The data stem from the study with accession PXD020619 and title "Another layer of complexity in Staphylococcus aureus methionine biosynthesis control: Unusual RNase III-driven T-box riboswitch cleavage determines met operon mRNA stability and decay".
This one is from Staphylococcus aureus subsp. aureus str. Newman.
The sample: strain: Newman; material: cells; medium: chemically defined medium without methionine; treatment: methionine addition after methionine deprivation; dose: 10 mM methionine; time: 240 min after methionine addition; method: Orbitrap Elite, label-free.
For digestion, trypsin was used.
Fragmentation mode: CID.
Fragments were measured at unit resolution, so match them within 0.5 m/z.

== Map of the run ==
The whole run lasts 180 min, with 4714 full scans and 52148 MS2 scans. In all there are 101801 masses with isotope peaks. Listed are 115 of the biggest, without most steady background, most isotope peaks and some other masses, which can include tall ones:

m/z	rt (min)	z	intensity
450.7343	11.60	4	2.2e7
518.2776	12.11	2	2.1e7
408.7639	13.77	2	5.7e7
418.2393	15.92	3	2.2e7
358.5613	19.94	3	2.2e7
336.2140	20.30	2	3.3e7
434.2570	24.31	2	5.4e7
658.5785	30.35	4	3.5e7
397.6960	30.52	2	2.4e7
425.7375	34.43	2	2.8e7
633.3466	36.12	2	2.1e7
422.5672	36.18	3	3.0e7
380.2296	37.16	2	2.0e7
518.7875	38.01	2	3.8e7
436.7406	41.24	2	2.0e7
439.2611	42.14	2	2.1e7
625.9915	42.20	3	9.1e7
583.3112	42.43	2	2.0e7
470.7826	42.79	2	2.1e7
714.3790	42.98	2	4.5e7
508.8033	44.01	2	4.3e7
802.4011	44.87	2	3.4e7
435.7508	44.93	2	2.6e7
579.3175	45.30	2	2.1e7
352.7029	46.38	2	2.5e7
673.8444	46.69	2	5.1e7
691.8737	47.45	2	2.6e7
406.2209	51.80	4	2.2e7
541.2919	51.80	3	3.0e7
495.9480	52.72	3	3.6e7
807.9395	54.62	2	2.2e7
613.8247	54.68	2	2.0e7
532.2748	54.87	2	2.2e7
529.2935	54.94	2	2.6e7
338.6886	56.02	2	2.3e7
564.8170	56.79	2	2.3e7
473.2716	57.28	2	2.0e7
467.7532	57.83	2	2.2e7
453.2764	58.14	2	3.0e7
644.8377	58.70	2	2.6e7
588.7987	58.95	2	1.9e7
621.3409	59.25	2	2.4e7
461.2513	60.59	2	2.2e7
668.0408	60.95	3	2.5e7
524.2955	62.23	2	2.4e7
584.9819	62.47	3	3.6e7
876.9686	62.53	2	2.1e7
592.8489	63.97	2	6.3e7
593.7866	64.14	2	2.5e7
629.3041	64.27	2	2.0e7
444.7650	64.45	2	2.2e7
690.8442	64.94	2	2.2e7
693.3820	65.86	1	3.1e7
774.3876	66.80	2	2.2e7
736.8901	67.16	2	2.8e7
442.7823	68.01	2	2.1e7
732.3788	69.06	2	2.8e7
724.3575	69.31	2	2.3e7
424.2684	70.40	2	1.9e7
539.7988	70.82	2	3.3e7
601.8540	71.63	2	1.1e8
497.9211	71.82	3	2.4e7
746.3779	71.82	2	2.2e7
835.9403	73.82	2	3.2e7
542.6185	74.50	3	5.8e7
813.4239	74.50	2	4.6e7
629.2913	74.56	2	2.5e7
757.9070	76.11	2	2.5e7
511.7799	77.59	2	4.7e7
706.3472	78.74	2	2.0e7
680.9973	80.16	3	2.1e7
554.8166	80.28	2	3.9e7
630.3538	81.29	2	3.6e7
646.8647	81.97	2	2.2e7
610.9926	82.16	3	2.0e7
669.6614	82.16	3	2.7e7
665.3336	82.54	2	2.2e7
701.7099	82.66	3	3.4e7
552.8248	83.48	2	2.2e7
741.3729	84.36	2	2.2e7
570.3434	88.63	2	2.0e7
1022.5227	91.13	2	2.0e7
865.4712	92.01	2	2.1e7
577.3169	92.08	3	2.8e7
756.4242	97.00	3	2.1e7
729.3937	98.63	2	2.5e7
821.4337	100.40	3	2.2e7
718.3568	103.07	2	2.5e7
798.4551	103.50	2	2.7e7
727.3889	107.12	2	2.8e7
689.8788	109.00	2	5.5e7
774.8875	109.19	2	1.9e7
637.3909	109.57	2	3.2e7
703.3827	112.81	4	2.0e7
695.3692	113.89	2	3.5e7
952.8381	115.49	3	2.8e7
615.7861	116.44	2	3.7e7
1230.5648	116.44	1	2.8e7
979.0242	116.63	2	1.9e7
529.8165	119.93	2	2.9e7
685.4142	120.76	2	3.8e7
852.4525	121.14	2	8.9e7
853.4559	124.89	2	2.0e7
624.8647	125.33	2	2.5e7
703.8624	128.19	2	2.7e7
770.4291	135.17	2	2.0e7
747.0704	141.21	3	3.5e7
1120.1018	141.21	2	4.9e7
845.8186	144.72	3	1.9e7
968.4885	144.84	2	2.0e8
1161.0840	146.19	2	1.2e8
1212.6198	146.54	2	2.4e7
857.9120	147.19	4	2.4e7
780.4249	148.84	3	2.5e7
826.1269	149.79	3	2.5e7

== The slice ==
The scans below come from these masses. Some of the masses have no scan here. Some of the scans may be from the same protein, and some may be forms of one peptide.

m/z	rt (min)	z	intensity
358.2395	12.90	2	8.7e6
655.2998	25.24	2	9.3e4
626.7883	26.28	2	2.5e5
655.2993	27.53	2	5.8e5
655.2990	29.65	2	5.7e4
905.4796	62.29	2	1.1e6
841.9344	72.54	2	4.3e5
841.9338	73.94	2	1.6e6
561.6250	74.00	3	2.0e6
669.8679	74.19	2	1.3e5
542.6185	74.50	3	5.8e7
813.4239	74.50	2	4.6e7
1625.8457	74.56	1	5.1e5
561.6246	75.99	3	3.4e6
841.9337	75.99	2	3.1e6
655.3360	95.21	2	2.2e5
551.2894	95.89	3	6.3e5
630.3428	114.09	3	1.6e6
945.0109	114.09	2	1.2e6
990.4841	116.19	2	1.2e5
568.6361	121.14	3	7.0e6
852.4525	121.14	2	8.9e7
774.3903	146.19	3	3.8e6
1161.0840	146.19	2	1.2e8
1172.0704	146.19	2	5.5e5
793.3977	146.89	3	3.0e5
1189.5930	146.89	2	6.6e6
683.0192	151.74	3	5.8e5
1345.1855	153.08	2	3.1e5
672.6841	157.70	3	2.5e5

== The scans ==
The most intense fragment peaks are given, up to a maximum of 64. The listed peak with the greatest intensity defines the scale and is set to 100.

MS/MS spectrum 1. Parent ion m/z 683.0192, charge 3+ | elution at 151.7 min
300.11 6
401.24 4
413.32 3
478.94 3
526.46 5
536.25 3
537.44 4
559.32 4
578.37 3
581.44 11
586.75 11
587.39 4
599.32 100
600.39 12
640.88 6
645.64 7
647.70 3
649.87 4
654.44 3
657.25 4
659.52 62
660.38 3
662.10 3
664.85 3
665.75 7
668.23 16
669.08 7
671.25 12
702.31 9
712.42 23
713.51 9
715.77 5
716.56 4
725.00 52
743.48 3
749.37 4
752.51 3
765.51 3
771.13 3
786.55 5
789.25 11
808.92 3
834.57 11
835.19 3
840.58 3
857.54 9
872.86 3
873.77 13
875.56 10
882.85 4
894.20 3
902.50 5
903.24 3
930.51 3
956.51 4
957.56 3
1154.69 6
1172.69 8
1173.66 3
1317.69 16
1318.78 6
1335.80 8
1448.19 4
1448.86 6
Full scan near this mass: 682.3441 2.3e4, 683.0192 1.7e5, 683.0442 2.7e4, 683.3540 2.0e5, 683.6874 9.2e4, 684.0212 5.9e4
Proposed sequence: [+57.0215]-ILELMEAVDTYIPTPER - 0.65; else none of these - 0.35
From: Elongation factor Tu (tuf, A6QEK0), if the peptide is right
Peak labels: 401.24 y3, 413.32 b3, 478.94 b8++, 526.46 b4, 581.44 y5-H2O, 586.75 b10++ or y10-H2O++, 599.32 y5, 600.39 y5 isotope, 659.52 b11-H2O++, 668.23 b11++, 712.42 y6, 713.51 y6 isotope, 725.00 b12++, 786.55 b6, 857.54 b7, 873.77 y15-H2O++, 875.56 y7, 956.51 b8, 1154.69 b10-H2O, 1172.69 b10, 1317.69 b11-H2O, 1318.78 b11-H2O isotope, 1335.80 b11, 1448.86 b12

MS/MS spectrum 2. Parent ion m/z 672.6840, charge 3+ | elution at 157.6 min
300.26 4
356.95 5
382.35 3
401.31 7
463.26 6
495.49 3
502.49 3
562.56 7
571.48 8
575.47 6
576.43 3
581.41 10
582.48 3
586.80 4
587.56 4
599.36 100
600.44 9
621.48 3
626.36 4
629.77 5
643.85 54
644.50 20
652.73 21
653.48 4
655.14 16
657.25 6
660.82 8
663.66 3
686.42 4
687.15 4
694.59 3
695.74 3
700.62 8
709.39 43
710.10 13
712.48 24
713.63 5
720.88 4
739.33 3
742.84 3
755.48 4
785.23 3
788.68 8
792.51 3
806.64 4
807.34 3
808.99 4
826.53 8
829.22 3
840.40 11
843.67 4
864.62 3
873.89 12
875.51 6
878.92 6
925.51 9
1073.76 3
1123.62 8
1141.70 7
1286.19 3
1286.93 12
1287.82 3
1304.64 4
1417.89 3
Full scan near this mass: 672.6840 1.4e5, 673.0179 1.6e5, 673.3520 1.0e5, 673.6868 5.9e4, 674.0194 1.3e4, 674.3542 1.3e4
Proposed sequence: [+26.0157]-ILELMEAVDTYIPTPER - 0.80; else none of these - 0.20
From: Elongation factor Tu (tuf, A6QEK0), if the peptide is right
Peak labels: 300.26 y5++, 382.35 b3, 401.31 y3, 495.49 b4, 571.48 b10++, 581.41 y5-H2O, 582.48 y5-H2O isotope, 599.36 y5, 600.44 y5 isotope, 626.36 b5, 643.85 b11-H2O++, 652.73 b11++, 700.62 b12-H2O++, 709.39 b12++, 712.48 y6, 713.63 y6 isotope, 755.48 b6, 826.53 b7, 875.51 y7, 925.51 b8, 1123.62 b10-H2O, 1141.70 b10, 1304.64 b11, 1417.89 b12

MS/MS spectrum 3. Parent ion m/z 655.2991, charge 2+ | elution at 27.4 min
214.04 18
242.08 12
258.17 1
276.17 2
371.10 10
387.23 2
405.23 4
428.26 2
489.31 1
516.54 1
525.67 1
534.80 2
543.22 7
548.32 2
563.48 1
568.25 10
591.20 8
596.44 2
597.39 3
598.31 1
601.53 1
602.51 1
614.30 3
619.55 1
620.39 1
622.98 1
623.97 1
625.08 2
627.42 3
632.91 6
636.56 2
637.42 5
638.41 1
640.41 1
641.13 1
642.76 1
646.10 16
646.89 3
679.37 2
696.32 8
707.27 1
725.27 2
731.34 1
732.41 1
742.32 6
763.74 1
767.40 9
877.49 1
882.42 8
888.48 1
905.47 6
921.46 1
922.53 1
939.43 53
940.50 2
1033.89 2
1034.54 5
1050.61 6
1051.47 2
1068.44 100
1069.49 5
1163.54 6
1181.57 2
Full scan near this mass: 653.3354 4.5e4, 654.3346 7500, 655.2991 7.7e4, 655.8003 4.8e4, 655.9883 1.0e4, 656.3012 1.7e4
Proposed sequence: [+57.0215]-ALEGDAQYEEK - 0.70; else none of these - 0.30
From: Elongation factor Tu (tuf, A6QEK0), if the peptide is right
Peak labels: 214.04 a2, 242.08 b2, 276.17 y2, 371.10 b3, 387.23 y3-H2O, 405.23 y3, 534.80 y9++, 543.22 b5, 568.25 y4, 591.20 y10++, 614.30 b6, 646.10 prec-H2O++, 696.32 y5, 742.32 b7, 767.40 y6, 882.42 y7, 905.47 b8, 939.43 y8, 940.50 y8 isotope, 1034.54 b9, 1050.61 y9-H2O, 1068.44 y9, 1069.49 y9 isotope, 1181.57 y10

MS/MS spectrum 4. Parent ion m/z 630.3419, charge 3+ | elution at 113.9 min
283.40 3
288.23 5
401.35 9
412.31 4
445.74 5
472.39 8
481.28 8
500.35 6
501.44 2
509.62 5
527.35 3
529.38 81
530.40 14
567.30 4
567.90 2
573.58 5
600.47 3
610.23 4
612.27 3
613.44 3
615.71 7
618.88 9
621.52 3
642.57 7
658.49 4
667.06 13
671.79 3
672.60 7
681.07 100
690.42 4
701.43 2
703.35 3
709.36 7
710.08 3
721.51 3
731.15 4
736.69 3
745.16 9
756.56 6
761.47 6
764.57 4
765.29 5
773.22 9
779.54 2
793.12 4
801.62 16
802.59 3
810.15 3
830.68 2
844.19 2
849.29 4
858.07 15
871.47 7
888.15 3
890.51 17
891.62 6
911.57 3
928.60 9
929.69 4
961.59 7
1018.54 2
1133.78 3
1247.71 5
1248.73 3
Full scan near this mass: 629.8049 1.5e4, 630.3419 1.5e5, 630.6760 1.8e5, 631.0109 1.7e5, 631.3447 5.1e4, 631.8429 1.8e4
Proposed sequence: [+57.0215]-KLLDYAEAGDNIGALLR - 0.30; else K[+57.0215]LLDYAEAGDNIGALLR - 0.30; else none of these - 0.40
From: Elongation factor Tu (tuf, A6QEK0), if the peptide is right
Peak labels (top candidate): 288.23 y2, 401.35 y3, 412.31 b3, 472.39 y4, 481.28 b8++, 500.35 y10++, 527.35 b4, 529.38 y5, 530.40 y5 isotope, 567.30 b10++, 600.47 y12++, 642.57 y6, 681.07 b12++, 690.42 b5, 745.16 b14++, 756.56 y7, 761.47 b6, 801.62 b15++, 858.07 b16++, 871.47 y8, 890.51 b7, 891.62 b7 isotope, 911.57 y9-NH3, 928.60 y9, 929.69 y9 isotope, 961.59 b8, 1018.54 b9, 1247.71 b11, 1248.73 b11 isotope

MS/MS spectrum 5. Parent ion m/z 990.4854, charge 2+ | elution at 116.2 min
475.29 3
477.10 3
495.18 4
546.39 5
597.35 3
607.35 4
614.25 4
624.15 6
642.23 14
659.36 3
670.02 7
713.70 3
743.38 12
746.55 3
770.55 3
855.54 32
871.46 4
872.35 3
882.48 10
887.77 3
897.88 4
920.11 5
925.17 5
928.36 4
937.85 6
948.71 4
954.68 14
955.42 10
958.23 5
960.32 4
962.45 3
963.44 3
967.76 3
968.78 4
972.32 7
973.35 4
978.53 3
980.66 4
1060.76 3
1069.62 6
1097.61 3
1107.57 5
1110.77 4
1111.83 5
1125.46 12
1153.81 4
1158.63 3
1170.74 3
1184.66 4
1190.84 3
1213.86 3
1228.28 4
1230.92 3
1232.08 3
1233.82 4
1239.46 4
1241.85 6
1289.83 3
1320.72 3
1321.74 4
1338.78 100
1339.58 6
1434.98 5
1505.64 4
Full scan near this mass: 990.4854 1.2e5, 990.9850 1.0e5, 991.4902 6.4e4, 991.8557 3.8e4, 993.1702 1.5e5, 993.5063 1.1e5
Proposed sequence: SEYDFPGDDVPVIAGSALK - 0.99
From: Elongation factor Tu (tuf, A6QEK0)
Peak labels: 475.29 y5, 477.10 b4-H2O, 495.18 b4, 546.39 y6, 614.25 a5, 624.15 b5-H2O, 642.23 b5, 659.36 y7, 743.38 y15++, 855.54 y9, 882.48 y17++, 954.68 y10, 1069.62 y11, 1107.57 b10-H2O, 1125.46 b10, 1184.66 y12, 1241.85 y13, 1320.72 y14-H2O, 1338.78 y14, 1339.58 y14 isotope, 1505.64 b14

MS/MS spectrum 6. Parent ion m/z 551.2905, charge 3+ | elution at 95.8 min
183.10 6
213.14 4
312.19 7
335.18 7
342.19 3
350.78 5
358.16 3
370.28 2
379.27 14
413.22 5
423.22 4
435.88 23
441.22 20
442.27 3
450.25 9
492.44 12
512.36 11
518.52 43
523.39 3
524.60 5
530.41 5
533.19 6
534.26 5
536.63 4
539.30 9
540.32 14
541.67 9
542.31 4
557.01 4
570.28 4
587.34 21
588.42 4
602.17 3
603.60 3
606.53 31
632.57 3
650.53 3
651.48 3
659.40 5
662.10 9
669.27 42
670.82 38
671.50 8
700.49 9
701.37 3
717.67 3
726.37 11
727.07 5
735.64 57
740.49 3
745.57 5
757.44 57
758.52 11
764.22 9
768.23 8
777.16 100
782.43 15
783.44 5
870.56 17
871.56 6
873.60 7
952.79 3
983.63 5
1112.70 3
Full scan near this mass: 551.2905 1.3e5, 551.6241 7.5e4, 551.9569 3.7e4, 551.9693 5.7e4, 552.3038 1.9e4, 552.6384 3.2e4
Proposed sequence: [+26.0157]-VGEEVEIIGLHDTSK - 0.80; else none of these - 0.20
From: Elongation factor Tu (tuf, A6QEK0), if the peptide is right
Peak labels: 183.10 b2, 312.19 b3, 350.78 y6++, 370.28 y7-H2O++, 379.27 y7++, 413.22 a4, 423.22 b4-H2O, 435.88 y8++, 441.22 b4, 442.27 b4 isotope, 450.25 y4, 492.44 y9++, 512.36 a5, 540.32 b5, 557.01 y10++, 570.28 y5-NH3, 587.34 y5, 588.42 y5 isotope, 606.53 y11++, 659.40 b12++, 662.10 y12-H2O++, 669.27 b6, 670.82 y12++, 700.49 y6, 701.37 y6 isotope, 726.37 y13-H2O++, 735.64 y13++, 757.44 y7, 758.52 y7 isotope, 764.22 y14++, 782.43 b7, 783.44 b7 isotope, 870.56 y8, 871.56 y8 isotope, 983.63 y9, 1112.70 y10

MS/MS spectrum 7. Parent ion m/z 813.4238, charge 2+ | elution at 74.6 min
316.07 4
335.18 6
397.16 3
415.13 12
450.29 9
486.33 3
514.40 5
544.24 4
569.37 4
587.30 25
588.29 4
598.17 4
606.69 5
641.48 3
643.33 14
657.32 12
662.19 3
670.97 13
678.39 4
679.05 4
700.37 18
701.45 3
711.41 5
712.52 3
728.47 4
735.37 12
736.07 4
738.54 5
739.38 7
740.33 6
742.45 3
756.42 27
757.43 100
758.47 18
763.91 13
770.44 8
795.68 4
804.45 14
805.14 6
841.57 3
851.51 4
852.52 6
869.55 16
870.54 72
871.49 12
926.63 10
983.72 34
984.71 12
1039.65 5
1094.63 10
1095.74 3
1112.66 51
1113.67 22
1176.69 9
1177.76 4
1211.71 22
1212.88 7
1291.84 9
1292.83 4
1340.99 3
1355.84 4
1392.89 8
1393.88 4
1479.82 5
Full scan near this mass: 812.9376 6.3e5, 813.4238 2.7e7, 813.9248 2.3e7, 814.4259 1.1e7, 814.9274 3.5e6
Proposed sequence: VGEEVEIIGLHDTSK - 0.99
From: Elongation factor Tu (tuf, A6QEK0)
Peak labels: 335.18 y3, 397.16 b4-H2O, 415.13 b4, 450.29 y4, 486.33 a5, 514.40 b5, 569.37 y5-H2O, 587.30 y5, 588.29 y5 isotope, 643.33 b6, 670.97 y12++, 700.37 y6, 701.45 y6 isotope, 728.47 a7, 735.37 y13++, 738.54 b7-H2O, 756.42 b7, 757.43 y7, 758.47 y7 isotope, 763.91 y14++, 804.45 prec-H2O++, 841.57 a8, 851.51 b8-H2O, 869.55 b8, 870.54 y8, 871.49 y8 isotope, 926.63 b9, 983.72 y9, 984.71 y9 isotope, 1039.65 b10, 1094.63 y10-H2O, 1095.74 y10-H2O isotope, 1112.66 y10, 1113.67 y10 isotope, 1176.69 b11, 1177.76 b11 isotope, 1211.71 y11, 1212.88 y11 isotope, 1291.84 b12, 1292.83 b12 isotope, 1392.89 b13, 1393.88 b13 isotope, 1479.82 b14

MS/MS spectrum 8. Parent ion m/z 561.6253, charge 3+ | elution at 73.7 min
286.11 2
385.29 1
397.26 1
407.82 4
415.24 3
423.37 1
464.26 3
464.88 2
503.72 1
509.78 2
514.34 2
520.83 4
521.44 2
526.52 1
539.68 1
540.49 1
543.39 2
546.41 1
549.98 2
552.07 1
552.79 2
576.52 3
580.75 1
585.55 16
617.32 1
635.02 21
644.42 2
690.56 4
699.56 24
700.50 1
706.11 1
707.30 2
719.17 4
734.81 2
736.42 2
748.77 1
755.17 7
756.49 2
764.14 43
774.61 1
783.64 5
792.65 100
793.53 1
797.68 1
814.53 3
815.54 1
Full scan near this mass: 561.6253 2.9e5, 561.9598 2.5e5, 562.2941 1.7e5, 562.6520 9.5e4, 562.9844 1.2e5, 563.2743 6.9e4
Compared with scan 7, the neutral mass is about 57.02 Da heavier. The peaks in common include that scan's b4. Moved by the same mass, divided by the ion's charge: scan 7's y7 to 814.53, y12++ to 699.56, y13++ to 764.14, y14++ to 792.65.
Proposed sequence: VGEEVEIIGLH[+57.0215]DTSK - 0.65; else VGEEVEIIGLHD[+57.0215]TSK - 0.05; else none of these - 0.30
From: Elongation factor Tu (tuf, A6QEK0), if the peptide is right
Peak labels (top candidate): 407.82 y7++, 415.24 b4, 576.52 y10-H2O++, 585.55 y10++, 635.02 y11++, 690.56 y12-H2O++, 699.56 y12++, 755.17 y13-H2O++, 764.14 y13++, 783.64 y14-H2O++, 792.65 y14++, 814.53 y7, 815.54 y7 isotope

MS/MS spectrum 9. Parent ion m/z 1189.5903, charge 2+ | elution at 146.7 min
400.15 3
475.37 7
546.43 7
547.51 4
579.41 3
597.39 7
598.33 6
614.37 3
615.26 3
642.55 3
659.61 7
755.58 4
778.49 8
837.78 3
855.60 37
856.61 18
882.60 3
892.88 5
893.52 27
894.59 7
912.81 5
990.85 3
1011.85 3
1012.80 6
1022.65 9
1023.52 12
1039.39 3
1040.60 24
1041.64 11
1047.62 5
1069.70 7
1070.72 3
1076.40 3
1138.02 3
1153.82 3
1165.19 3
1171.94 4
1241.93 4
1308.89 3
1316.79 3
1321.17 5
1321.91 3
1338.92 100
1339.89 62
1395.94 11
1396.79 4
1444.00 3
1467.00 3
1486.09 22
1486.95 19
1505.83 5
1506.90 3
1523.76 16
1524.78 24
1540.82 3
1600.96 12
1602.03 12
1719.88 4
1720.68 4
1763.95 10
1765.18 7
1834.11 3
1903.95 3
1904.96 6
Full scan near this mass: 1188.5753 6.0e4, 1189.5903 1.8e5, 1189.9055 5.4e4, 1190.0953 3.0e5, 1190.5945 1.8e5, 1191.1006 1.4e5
Relative to scan 5, this peptide measures about 398.21 Da heavier. Shared peaks include that scan's y5, y6, y7, y9, y11, y13, y14 and y17++. Shifted by that mass: that scan's b4 to 893.52 (b7 here), b5 to 1040.60 (b8 here), b10 to 1523.76 (b13 here), b14 to 1903.95 (b17 here).
Proposed sequence: [+57.0215]-DLLSEYDFPGDDVPVIAGSALK - 0.60; else D[+57.0215]LLSEYDFPGDDVPVIAGSALK - 0.05; else none of these - 0.35
From: Elongation factor Tu (tuf, A6QEK0), if the peptide is right
Peak labels (top candidate): 475.37 y5, 546.43 y6, 597.39 b5-H2O, 642.55 y7-NH3, 659.61 y7, 778.49 b6, 855.60 y9, 856.61 y9 isotope, 882.60 y17++, 893.52 b7, 894.59 b7 isotope, 1022.65 b8-H2O, 1023.52 b8-NH3, 1040.60 b8, 1041.64 b8 isotope, 1069.70 y11, 1070.72 y11 isotope, 1241.93 y13, 1321.91 y14-NH3, 1338.92 y14, 1339.89 y14 isotope, 1486.09 y15, 1486.95 y15 isotope, 1505.83 b13-H2O, 1506.90 b13-H2O isotope, 1523.76 b13, 1600.96 y16, 1602.03 y16 isotope, 1719.88 b15, 1720.68 b15 isotope, 1763.95 y17, 1903.95 b17

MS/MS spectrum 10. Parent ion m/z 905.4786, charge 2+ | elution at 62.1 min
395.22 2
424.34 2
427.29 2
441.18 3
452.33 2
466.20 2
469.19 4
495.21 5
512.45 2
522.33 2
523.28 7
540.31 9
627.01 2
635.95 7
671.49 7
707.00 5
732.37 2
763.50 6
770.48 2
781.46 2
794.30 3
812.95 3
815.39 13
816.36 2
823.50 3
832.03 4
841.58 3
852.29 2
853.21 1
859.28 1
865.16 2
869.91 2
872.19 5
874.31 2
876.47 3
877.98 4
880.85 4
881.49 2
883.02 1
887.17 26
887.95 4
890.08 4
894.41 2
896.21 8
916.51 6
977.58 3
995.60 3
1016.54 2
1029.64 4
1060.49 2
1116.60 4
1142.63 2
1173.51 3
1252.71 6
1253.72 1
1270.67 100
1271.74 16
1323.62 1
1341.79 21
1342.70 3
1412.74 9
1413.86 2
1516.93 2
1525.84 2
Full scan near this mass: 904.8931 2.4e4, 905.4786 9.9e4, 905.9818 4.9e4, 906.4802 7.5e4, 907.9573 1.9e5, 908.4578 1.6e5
Proposed sequence: GQVLAAPGSITPH[+57.0215]TEFK - 0.55; else GQVLAAPGSITPHTE[+57.0215]FK - 0.15; else none of these - 0.30
From: Elongation factor Tu (tuf, A6QEK0), if the peptide is right
Peak labels (top candidate): 469.19 b5, 512.45 a6, 522.33 b6-H2O, 523.28 b6-NH3, 540.31 b6, 635.95 y11++, 671.49 y12++, 707.00 y13++, 781.46 b9, 812.95 y15++, 815.39 y6, 816.36 y6 isotope, 876.47 b10-H2O, 894.41 b10, 916.51 y7, 977.58 b11-H2O, 995.60 b11, 1029.64 y8, 1116.60 y9, 1252.71 y11-H2O, 1270.67 y11, 1271.74 y11 isotope, 1341.79 y12, 1342.70 y12 isotope, 1412.74 y13, 1413.86 y13 isotope, 1516.93 b15, 1525.84 y14

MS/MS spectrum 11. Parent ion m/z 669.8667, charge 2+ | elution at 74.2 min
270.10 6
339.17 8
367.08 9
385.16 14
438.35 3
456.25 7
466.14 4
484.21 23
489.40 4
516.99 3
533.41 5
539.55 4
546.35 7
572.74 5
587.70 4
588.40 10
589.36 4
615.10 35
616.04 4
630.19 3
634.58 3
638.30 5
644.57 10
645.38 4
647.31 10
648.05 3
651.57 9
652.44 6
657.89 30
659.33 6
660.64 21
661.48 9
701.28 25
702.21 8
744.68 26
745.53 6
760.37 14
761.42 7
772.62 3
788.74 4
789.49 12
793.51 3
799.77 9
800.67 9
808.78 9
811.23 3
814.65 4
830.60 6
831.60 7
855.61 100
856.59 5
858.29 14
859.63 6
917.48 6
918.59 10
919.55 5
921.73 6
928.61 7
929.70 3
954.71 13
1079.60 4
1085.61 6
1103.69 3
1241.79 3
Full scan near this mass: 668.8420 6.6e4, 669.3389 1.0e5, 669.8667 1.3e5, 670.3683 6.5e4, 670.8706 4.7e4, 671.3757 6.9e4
Compared with scan 5, the neutral mass is about 641.24 Da lighter. Recurring here: that scan's y6, y7, y9, y10 and y13. Shifted by that mass: that scan's b10 to 484.21 (b5 here).
Proposed sequence: PGDDVPVIAGSALK - 0.99
From: Elongation factor Tu (tuf, A6QEK0)
Peak labels: 270.10 b3, 367.08 b4-H2O, 385.16 b4, 456.25 a5, 466.14 b5-H2O, 484.21 b5, 546.35 y6, 659.33 y7, 793.51 b8, 855.61 y9, 856.59 y9 isotope, 954.71 y10, 1079.60 b12, 1241.79 y13

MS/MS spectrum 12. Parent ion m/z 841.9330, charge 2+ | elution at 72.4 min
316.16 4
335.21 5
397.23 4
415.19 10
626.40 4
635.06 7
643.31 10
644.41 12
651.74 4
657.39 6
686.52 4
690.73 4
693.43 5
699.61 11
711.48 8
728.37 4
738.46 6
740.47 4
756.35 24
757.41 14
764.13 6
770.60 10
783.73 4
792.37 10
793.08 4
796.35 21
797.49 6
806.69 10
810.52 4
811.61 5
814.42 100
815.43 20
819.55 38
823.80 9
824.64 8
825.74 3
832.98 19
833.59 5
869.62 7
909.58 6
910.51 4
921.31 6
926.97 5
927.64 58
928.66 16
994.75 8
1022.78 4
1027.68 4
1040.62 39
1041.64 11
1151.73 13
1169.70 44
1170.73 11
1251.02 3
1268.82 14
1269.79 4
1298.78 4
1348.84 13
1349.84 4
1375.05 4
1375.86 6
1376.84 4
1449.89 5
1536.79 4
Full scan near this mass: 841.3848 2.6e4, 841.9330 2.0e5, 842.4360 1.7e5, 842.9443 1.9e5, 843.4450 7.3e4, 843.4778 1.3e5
Against scan 7, this peptide measures about 57.02 Da heavier. The peaks in common include scan 7's b4, b6, b7, b8 and y3. Moved by the same mass: that scan's b12 to 1348.84, b13 to 1449.89, b14 to 1536.79, y5 to 644.41, y6 to 757.41.
Proposed sequence: VGEEVEIIGLH[+57.0215]DTSK - 0.60; else VGEEVEIIGLHD[+57.0215]TSK - 0.15; else none of these - 0.25
From: Elongation factor Tu (tuf, A6QEK0), if the peptide is right
Peak labels (top candidate): 335.21 y3, 397.23 b4-H2O, 415.19 b4, 635.06 y11++, 643.31 b6, 644.41 y5, 699.61 y12++, 738.46 b7-H2O, 740.47 y6-NH3, 756.35 b7, 757.41 y6, 764.13 y13++, 792.37 y14++, 796.35 y7-H2O, 814.42 y7, 815.43 y7 isotope, 832.98 prec-H2O++, 869.62 b8, 927.64 y8, 928.66 y8 isotope, 1040.62 y9, 1041.64 y9 isotope, 1151.73 y10-H2O, 1169.70 y10, 1170.73 y10 isotope, 1268.82 y11, 1269.79 y11 isotope, 1348.84 b12, 1349.84 b12 isotope, 1449.89 b13, 1536.79 b14

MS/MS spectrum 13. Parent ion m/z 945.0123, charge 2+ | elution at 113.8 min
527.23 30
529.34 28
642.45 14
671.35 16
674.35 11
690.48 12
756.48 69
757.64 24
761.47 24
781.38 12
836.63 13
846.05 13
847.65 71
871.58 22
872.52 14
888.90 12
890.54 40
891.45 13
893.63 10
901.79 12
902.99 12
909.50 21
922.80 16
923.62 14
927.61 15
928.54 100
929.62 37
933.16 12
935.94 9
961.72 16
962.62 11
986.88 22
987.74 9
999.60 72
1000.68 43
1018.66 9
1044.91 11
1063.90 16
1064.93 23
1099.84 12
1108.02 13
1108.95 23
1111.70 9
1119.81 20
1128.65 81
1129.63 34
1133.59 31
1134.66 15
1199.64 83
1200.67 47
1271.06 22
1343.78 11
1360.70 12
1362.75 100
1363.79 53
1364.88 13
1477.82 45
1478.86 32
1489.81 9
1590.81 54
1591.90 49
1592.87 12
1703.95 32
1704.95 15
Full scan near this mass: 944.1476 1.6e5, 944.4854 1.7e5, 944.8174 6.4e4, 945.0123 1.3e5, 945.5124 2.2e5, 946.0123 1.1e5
Proposed sequence: [+57.0215]-KLLDYAEAGDNIGALLR - 0.55; else K[+57.0215]LLDYAEAGDNIGALLR - 0.35
From: Elongation factor Tu (tuf, A6QEK0)
Peak labels (top candidate): 527.23 b4, 529.34 y5, 642.45 y6, 690.48 b5, 756.48 y7, 757.64 y7 isotope, 761.47 b6, 871.58 y8, 890.54 b7, 891.45 b7 isotope, 928.54 y9, 929.62 y9 isotope, 935.94 prec-H2O++, 999.60 y10, 1000.68 y10 isotope, 1018.66 b9, 1128.65 y11, 1129.63 y11 isotope, 1133.59 b10, 1134.66 b10 isotope, 1199.64 y12, 1200.67 y12 isotope, 1343.78 b12-NH3, 1360.70 b12, 1362.75 y13, 1363.79 y13 isotope, 1477.82 y14, 1478.86 y14 isotope, 1590.81 y15, 1591.90 y15 isotope, 1703.95 y16, 1704.95 y16 isotope

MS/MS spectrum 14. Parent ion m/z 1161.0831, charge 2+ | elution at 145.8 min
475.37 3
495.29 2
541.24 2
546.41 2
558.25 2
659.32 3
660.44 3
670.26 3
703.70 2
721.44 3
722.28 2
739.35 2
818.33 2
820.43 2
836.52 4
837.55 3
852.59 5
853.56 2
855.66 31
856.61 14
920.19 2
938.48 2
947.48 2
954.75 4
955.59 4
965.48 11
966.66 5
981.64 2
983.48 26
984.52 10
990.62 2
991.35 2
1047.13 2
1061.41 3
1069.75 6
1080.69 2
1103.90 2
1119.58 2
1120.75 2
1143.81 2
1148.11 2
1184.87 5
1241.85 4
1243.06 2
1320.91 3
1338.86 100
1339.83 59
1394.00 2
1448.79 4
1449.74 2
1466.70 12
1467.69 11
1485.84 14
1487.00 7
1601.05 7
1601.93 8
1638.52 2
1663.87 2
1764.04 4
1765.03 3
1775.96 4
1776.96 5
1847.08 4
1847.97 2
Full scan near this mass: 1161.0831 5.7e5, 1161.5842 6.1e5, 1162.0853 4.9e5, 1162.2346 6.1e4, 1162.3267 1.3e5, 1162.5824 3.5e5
Relative to scan 5, the neutral mass is about 341.20 Da heavier. Shared peaks include that scan's y5, y6, y9, y10, y11, y12, y13 and y14. Moved by the same mass: that scan's b4 to 836.52 (b7 here), b5 to 983.48 (b8 here), b10 to 1466.70 (b13 here), b14 to 1847.08 (b17 here).
Proposed sequence: DLLSEYDFPGDDVPVIAGSALK - 0.99
From: Elongation factor Tu (tuf, A6QEK0)
Peak labels: 475.37 y5, 546.41 y6, 670.26 y14++, 721.44 b6, 722.28 b6 isotope, 836.52 b7, 855.66 y9, 856.61 y9 isotope, 954.75 y10, 955.59 a8, 965.48 b8-H2O, 966.66 b8-H2O isotope, 983.48 b8, 984.52 b8 isotope, 1069.75 y11, 1080.69 b9, 1103.90 y21++, 1119.58 b10-H2O, 1120.75 b10-H2O isotope, 1184.87 y12, 1241.85 y13, 1320.91 y14-H2O, 1338.86 y14, 1339.83 y14 isotope, 1448.79 b13-H2O, 1449.74 b13-H2O isotope, 1466.70 b13, 1467.69 b13 isotope, 1485.84 y15, 1487.00 y15 isotope, 1601.05 y16, 1601.93 y16 isotope, 1764.04 y17, 1765.03 y17 isotope, 1775.96 b16, 1776.96 b16 isotope, 1847.08 b17, 1847.97 b17 isotope

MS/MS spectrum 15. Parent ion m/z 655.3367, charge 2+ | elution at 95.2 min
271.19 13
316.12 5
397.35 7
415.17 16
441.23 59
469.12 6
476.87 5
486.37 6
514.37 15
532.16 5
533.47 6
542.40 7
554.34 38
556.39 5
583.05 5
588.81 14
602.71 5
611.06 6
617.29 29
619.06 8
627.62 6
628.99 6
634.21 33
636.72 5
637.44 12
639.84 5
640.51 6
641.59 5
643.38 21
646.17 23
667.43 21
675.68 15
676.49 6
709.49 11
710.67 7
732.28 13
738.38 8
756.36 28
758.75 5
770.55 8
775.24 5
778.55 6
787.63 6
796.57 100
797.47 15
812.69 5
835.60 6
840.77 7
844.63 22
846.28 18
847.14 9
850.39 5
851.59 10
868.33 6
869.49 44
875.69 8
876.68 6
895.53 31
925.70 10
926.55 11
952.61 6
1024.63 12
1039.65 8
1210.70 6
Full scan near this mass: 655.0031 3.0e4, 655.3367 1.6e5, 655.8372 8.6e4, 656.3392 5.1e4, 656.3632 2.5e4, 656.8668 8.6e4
Against scan 7, the neutral mass is about 316.17 Da lighter. Recurring here: scan 7's b4, b5, b6, b7, b8, b9 and b10. Moved by the same mass: that scan's y5 to 271.19 (y2 here), y7 to 441.23 (y4 here), y8 to 554.34 (y5 here), y9 to 667.43 (y6 here), y10 to 796.57 (y7 here).
Proposed sequence: VGEEVEIIGLHD - 0.99
From: Elongation factor Tu (tuf, A6QEK0)
Peak labels: 271.19 y2, 397.35 b4-H2O, 415.17 b4, 441.23 y4, 486.37 a5, 514.37 b5, 554.34 y5, 643.38 b6, 667.43 y6, 738.38 b7-H2O, 756.36 b7, 778.55 y7-H2O, 796.57 y7, 797.47 y7 isotope, 851.59 b8-H2O, 869.49 b8, 895.53 y8, 926.55 b9, 1024.63 y9, 1039.65 b10, 1210.70 y11

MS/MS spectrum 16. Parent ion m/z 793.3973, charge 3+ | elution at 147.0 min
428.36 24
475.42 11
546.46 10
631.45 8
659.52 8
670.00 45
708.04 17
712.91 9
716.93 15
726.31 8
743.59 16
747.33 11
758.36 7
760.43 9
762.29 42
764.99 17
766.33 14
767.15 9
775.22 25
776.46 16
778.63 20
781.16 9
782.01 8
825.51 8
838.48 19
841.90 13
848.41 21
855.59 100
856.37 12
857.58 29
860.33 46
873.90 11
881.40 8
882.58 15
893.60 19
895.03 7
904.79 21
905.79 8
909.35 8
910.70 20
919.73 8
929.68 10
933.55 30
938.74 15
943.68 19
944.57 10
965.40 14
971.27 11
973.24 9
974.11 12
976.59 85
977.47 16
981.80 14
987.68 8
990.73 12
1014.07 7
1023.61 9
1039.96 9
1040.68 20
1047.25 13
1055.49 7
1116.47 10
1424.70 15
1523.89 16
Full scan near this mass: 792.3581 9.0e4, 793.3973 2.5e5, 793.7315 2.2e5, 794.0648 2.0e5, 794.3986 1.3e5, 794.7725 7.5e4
Relative to scan 14, the neutral mass is about 57.02 Da heavier. Shared peaks include scan 14's y5, y6, y9 and y14++. Shifted by that mass: that scan's b6 to 778.63, b7 to 893.60, b8 to 1040.68, b13 to 1523.89.
Proposed sequence: [+57.0215]-DLLSEYDFPGDDVPVIAGSALK - 0.60; else D[+57.0215]LLSEYDFPGDDVPVIAGSALK - 0.10; else none of these - 0.30
From: Elongation factor Tu (tuf, A6QEK0), if the peptide is right
Peak labels (top candidate): 475.42 y5, 546.46 y6, 659.52 y7, 670.00 y14++, 712.91 b12++, 743.59 y15++, 762.29 b13++, 778.63 b6, 855.59 y9, 860.33 b15++, 882.58 y17++, 893.60 b7, 943.68 b17-H2O++, 990.73 y19++, 1040.68 b8, 1047.25 y20++, 1424.70 b12, 1523.89 b13

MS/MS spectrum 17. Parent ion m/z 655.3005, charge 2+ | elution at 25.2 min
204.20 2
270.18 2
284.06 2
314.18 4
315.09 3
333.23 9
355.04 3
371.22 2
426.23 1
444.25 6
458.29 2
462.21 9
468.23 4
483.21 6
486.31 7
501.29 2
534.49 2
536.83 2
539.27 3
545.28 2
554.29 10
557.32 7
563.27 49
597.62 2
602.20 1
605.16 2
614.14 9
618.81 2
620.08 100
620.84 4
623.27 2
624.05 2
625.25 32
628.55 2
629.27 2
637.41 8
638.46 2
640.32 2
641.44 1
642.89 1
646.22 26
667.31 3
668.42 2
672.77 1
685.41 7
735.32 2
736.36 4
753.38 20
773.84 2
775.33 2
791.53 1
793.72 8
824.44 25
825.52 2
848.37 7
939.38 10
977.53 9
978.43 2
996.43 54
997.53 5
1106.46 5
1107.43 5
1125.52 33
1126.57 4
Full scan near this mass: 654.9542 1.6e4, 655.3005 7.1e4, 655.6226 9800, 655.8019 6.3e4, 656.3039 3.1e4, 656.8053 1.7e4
Proposed sequence: none found

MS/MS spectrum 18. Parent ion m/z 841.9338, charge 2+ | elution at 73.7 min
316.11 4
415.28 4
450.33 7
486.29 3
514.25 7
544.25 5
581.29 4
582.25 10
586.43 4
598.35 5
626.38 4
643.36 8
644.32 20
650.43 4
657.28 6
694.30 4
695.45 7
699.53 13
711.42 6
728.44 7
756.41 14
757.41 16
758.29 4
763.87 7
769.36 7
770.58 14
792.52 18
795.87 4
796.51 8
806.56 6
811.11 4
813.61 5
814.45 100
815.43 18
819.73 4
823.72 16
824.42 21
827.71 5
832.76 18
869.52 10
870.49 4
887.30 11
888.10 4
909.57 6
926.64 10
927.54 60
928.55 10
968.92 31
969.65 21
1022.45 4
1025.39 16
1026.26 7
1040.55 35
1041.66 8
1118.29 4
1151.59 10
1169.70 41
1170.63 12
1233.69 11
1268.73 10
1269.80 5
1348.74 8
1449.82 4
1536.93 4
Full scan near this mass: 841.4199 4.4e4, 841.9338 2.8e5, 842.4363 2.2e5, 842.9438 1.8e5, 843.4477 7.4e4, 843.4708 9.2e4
Against scan 7, this peptide measures about 57.02 Da heavier. Shared peaks include scan 7's b4, b5, b6, b7, b8, b9 and y4. Moved by the same mass: scan 7's b11 to 1233.69, b12 to 1348.74, b13 to 1449.82, b14 to 1536.93, y5 to 644.32.
Proposed sequence: VGEEVEIIGLH[+57.0215]DTSK - 0.90
From: Elongation factor Tu (tuf, A6QEK0)
Peak labels: 415.28 b4, 450.33 y4, 486.29 a5, 514.25 b5, 643.36 b6, 644.32 y5, 699.53 y12++, 728.44 a7, 756.41 b7, 757.41 y6, 758.29 y6 isotope, 763.87 y13++, 792.52 y14++, 796.51 y7-H2O, 814.45 y7, 815.43 y7 isotope, 832.76 prec-H2O++, 869.52 b8, 870.49 b8 isotope, 909.57 y8-H2O, 926.64 b9, 927.54 y8, 928.55 y8 isotope, 1040.55 y9, 1041.66 y9 isotope, 1151.59 y10-H2O, 1169.70 y10, 1170.63 y10 isotope, 1233.69 b11, 1268.73 y11, 1269.80 y11 isotope, 1348.74 b12, 1449.82 b13, 1536.93 b14

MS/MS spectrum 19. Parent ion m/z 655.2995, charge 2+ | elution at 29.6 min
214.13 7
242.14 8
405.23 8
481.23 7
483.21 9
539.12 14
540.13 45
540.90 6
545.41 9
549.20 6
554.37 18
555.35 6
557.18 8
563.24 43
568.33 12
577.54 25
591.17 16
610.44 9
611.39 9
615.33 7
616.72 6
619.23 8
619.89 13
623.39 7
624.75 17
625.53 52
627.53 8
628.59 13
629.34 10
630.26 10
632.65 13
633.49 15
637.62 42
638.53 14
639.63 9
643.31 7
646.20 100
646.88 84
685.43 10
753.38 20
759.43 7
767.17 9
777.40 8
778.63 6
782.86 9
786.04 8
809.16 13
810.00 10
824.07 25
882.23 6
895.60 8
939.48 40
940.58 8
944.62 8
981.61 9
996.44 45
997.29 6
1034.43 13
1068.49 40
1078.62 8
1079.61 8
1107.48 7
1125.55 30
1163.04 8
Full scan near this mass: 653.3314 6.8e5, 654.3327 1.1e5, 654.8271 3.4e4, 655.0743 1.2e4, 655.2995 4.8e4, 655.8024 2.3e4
Proposed sequence: ALEGDAQYE[+57.0215]EK - 0.60; else none of these - 0.40
From: Elongation factor Tu (tuf, A6QEK0), if the peptide is right
Peak labels: 554.37 y9-H2O++, 557.18 b6, 563.24 y9++, 619.89 y10++, 646.20 prec-H2O++, 685.43 b7, 753.38 y5, 939.48 y7, 940.58 y7 isotope, 996.44 y8, 997.29 y8 isotope, 1034.43 b9, 1107.48 y9-H2O, 1125.55 y9

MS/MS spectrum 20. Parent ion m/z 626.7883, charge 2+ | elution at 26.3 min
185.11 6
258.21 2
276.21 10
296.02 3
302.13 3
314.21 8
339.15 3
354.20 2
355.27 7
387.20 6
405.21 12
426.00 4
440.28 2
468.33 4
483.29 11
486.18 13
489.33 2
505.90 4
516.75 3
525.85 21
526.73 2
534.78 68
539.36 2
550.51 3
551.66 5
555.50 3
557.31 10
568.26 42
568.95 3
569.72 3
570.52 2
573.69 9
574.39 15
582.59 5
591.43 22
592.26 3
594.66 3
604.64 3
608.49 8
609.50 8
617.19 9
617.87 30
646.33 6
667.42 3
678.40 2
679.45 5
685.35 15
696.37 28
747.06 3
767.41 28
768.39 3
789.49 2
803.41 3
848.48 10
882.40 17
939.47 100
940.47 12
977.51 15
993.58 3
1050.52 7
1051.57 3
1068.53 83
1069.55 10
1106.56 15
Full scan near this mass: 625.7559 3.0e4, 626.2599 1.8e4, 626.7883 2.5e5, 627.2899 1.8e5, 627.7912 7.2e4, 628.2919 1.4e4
Proposed sequence: ALEGDAQYEEK - 0.99
From: Elongation factor Tu (tuf, A6QEK0)
Peak labels: 185.11 b2, 258.21 y2-H2O, 276.21 y2, 314.21 b3, 387.20 y3-H2O, 405.21 y3, 468.33 b5-H2O, 486.18 b5, 525.85 y9-H2O++, 534.78 y9++, 539.36 b6-H2O, 557.31 b6, 568.26 y4, 591.43 y10++, 617.87 prec-H2O++, 667.42 b7-H2O, 678.40 y5-H2O, 685.35 b7, 696.37 y5, 767.41 y6, 768.39 y6 isotope, 848.48 b8, 882.40 y7, 939.47 y8, 940.47 y8 isotope, 977.51 b9, 1050.52 y9-H2O, 1051.57 y9-H2O isotope, 1068.53 y9, 1069.55 y9 isotope, 1106.56 b10

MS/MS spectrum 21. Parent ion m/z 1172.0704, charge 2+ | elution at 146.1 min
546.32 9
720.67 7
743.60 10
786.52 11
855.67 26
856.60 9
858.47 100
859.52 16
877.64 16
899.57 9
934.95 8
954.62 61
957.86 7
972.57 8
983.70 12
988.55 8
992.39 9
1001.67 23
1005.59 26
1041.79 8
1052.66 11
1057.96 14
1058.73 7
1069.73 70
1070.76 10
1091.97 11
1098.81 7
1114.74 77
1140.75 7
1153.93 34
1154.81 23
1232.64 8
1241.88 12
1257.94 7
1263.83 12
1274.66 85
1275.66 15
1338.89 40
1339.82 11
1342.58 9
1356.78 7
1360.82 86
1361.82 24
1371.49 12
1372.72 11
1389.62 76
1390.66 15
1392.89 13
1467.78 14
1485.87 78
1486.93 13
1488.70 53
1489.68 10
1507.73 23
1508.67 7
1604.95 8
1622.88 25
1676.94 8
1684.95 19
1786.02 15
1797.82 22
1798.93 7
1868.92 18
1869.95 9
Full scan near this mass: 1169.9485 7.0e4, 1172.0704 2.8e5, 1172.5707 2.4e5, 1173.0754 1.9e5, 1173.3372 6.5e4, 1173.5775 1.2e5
Proposed sequence: none found

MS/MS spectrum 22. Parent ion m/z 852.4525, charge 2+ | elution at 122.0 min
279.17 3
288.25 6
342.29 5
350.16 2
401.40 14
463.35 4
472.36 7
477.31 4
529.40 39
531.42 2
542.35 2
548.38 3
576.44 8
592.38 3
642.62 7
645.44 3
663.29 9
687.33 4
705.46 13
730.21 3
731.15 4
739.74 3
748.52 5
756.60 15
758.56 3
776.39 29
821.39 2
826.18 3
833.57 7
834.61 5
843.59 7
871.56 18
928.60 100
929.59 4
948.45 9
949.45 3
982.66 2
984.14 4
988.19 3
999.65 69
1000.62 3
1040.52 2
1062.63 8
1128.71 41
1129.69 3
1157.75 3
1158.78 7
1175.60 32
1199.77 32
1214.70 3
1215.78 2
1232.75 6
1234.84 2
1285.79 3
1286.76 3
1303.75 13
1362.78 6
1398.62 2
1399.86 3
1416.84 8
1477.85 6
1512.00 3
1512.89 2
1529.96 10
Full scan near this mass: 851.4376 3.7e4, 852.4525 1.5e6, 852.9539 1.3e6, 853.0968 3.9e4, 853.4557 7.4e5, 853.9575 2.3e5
Proposed sequence: LLDYAEAGDNIGALLR - 0.99
From: Elongation factor Tu (tuf, A6QEK0)
Peak labels: 288.25 y2, 342.29 b3, 401.40 y3, 472.36 y4, 477.31 a4, 529.40 y5, 548.38 a5, 576.44 b5, 642.62 y6, 687.33 b6-H2O, 705.46 b6, 748.52 a7, 756.60 y7, 758.56 b7-H2O, 776.39 b7, 833.57 b8, 843.59 prec-H2O++, 871.56 y8, 928.60 y9, 929.59 y9 isotope, 948.45 b9, 949.45 b9 isotope, 982.66 y10-NH3, 999.65 y10, 1000.62 y10 isotope, 1062.63 b10, 1128.71 y11, 1129.69 y11 isotope, 1157.75 b11-H2O, 1158.78 b11-NH3, 1175.60 b11, 1199.77 y12, 1214.70 b12-H2O, 1232.75 b12, 1285.79 b13-H2O, 1286.76 b13-NH3, 1303.75 b13, 1362.78 y13, 1399.86 b14-NH3, 1416.84 b14, 1477.85 y14, 1512.00 b15-H2O, 1529.96 b15

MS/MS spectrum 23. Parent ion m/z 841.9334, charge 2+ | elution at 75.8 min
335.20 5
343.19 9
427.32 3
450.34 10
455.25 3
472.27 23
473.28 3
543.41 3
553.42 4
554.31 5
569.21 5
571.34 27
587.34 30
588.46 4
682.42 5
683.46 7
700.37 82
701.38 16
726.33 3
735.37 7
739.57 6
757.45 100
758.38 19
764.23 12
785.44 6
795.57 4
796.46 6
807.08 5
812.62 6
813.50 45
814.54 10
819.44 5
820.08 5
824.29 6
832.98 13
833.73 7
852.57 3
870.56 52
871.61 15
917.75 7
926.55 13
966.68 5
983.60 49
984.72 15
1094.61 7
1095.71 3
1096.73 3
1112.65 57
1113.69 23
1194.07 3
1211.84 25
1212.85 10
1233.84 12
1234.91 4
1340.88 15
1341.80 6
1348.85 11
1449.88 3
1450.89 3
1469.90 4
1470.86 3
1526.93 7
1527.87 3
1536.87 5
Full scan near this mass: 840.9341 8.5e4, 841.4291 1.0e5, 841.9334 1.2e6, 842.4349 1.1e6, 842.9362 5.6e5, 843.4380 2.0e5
Same precursor as scan 18, but 2 min later. A modification may sit on another residue here, which would move the fragments between the two sites. The peaks in common include that scan's b11, b12, b13, b14 and y4.
Proposed sequence: [+57.0215]-VGEEVEIIGLHDTSK - 0.85; else none of these - 0.15
From: Elongation factor Tu (tuf, A6QEK0)
Peak labels: 335.20 y3, 343.19 b3, 450.34 y4, 455.25 b4-NH3, 472.27 b4, 473.28 b4 isotope, 543.41 a5, 553.42 b5-H2O, 554.31 b5-NH3, 571.34 b5, 587.34 y5, 588.46 y5 isotope, 683.46 y6-NH3, 700.37 b6 or y6, 735.37 y13++, 739.57 y7-H2O, 757.45 y7, 758.38 y7 isotope, 764.23 y14++, 785.44 a7, 795.57 b7-H2O, 796.46 b7-NH3, 813.50 b7, 814.54 b7 isotope, 832.98 prec-H2O++, 852.57 y8-H2O, 870.56 y8, 871.61 y8 isotope, 926.55 b8, 966.68 y9-NH3, 983.60 y9, 984.72 y9 isotope, 1094.61 y10-H2O, 1096.73 b10, 1112.65 y10, 1113.69 y10 isotope, 1211.84 y11, 1212.85 y11 isotope, 1233.84 b11, 1234.91 b11 isotope, 1340.88 y12, 1341.80 y12 isotope, 1348.85 b12, 1449.88 b13, 1450.89 b13 isotope, 1469.90 y13, 1470.86 y13 isotope, 1526.93 y14, 1527.87 y14 isotope, 1536.87 b14

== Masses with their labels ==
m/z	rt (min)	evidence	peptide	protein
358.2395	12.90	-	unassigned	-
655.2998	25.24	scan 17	unassigned	-
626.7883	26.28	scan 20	ALEGDAQYEEK	tuf
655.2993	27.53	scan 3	[+57.0215]-ALEGDAQYEEK (uncertain)	tuf, if the peptide is right
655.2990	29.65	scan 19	ALEGDAQYE[+57.0215]EK (uncertain)	tuf, if the peptide is right
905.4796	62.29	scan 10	GQVLAAPGSITPH[+57.0215]TEFK (uncertain)	tuf, if the peptide is right
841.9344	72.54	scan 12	VGEEVEIIGLH[+57.0215]DTSK (uncertain)	tuf, if the peptide is right
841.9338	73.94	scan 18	VGEEVEIIGLH[+57.0215]DTSK	tuf
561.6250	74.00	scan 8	VGEEVEIIGLH[+57.0215]DTSK (uncertain)	tuf, if the peptide is right
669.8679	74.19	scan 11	PGDDVPVIAGSALK	tuf
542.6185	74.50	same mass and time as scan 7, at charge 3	VGEEVEIIGLHDTSK	tuf
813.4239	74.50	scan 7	VGEEVEIIGLHDTSK	tuf
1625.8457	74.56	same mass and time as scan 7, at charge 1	VGEEVEIIGLHDTSK	tuf
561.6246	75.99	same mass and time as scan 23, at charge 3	[+57.0215]-VGEEVEIIGLHDTSK	tuf
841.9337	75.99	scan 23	[+57.0215]-VGEEVEIIGLHDTSK	tuf
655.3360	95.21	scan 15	VGEEVEIIGLHD	tuf
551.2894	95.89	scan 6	[+26.0157]-VGEEVEIIGLHDTSK (uncertain)	tuf, if the peptide is right
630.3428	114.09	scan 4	[+57.0215]-KLLDYAEAGDNIGALLR (only a guess)	tuf, if the peptide is right
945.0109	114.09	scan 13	[+57.0215]-KLLDYAEAGDNIGALLR (site uncertain)	tuf
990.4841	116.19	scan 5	SEYDFPGDDVPVIAGSALK	tuf
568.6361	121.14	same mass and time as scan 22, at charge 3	LLDYAEAGDNIGALLR	tuf
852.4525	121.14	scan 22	LLDYAEAGDNIGALLR	tuf
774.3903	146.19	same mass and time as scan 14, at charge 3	DLLSEYDFPGDDVPVIAGSALK	tuf
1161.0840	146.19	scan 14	DLLSEYDFPGDDVPVIAGSALK	tuf
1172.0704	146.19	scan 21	unassigned	-
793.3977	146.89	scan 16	[+57.0215]-DLLSEYDFPGDDVPVIAGSALK (uncertain)	tuf, if the peptide is right
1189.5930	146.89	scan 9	[+57.0215]-DLLSEYDFPGDDVPVIAGSALK (uncertain)	tuf, if the peptide is right
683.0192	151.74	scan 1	[+57.0215]-ILELMEAVDTYIPTPER (uncertain)	tuf, if the peptide is right
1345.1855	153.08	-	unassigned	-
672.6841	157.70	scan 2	[+26.0157]-ILELMEAVDTYIPTPER (uncertain)	tuf, if the peptide is right

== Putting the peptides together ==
- Scans 5, 7, 11, 13, 14, 15, 18, 20, 22 and 23: 8 peptides of Elongation factor Tu (tuf, A6QEK0). These scans cover residues 156-188, 239-253 and 264-280 of its 394 residues. Scans 1, 2, 3, 4, 6, 8, 9, 10, 12, 16 and 19 may belong here too.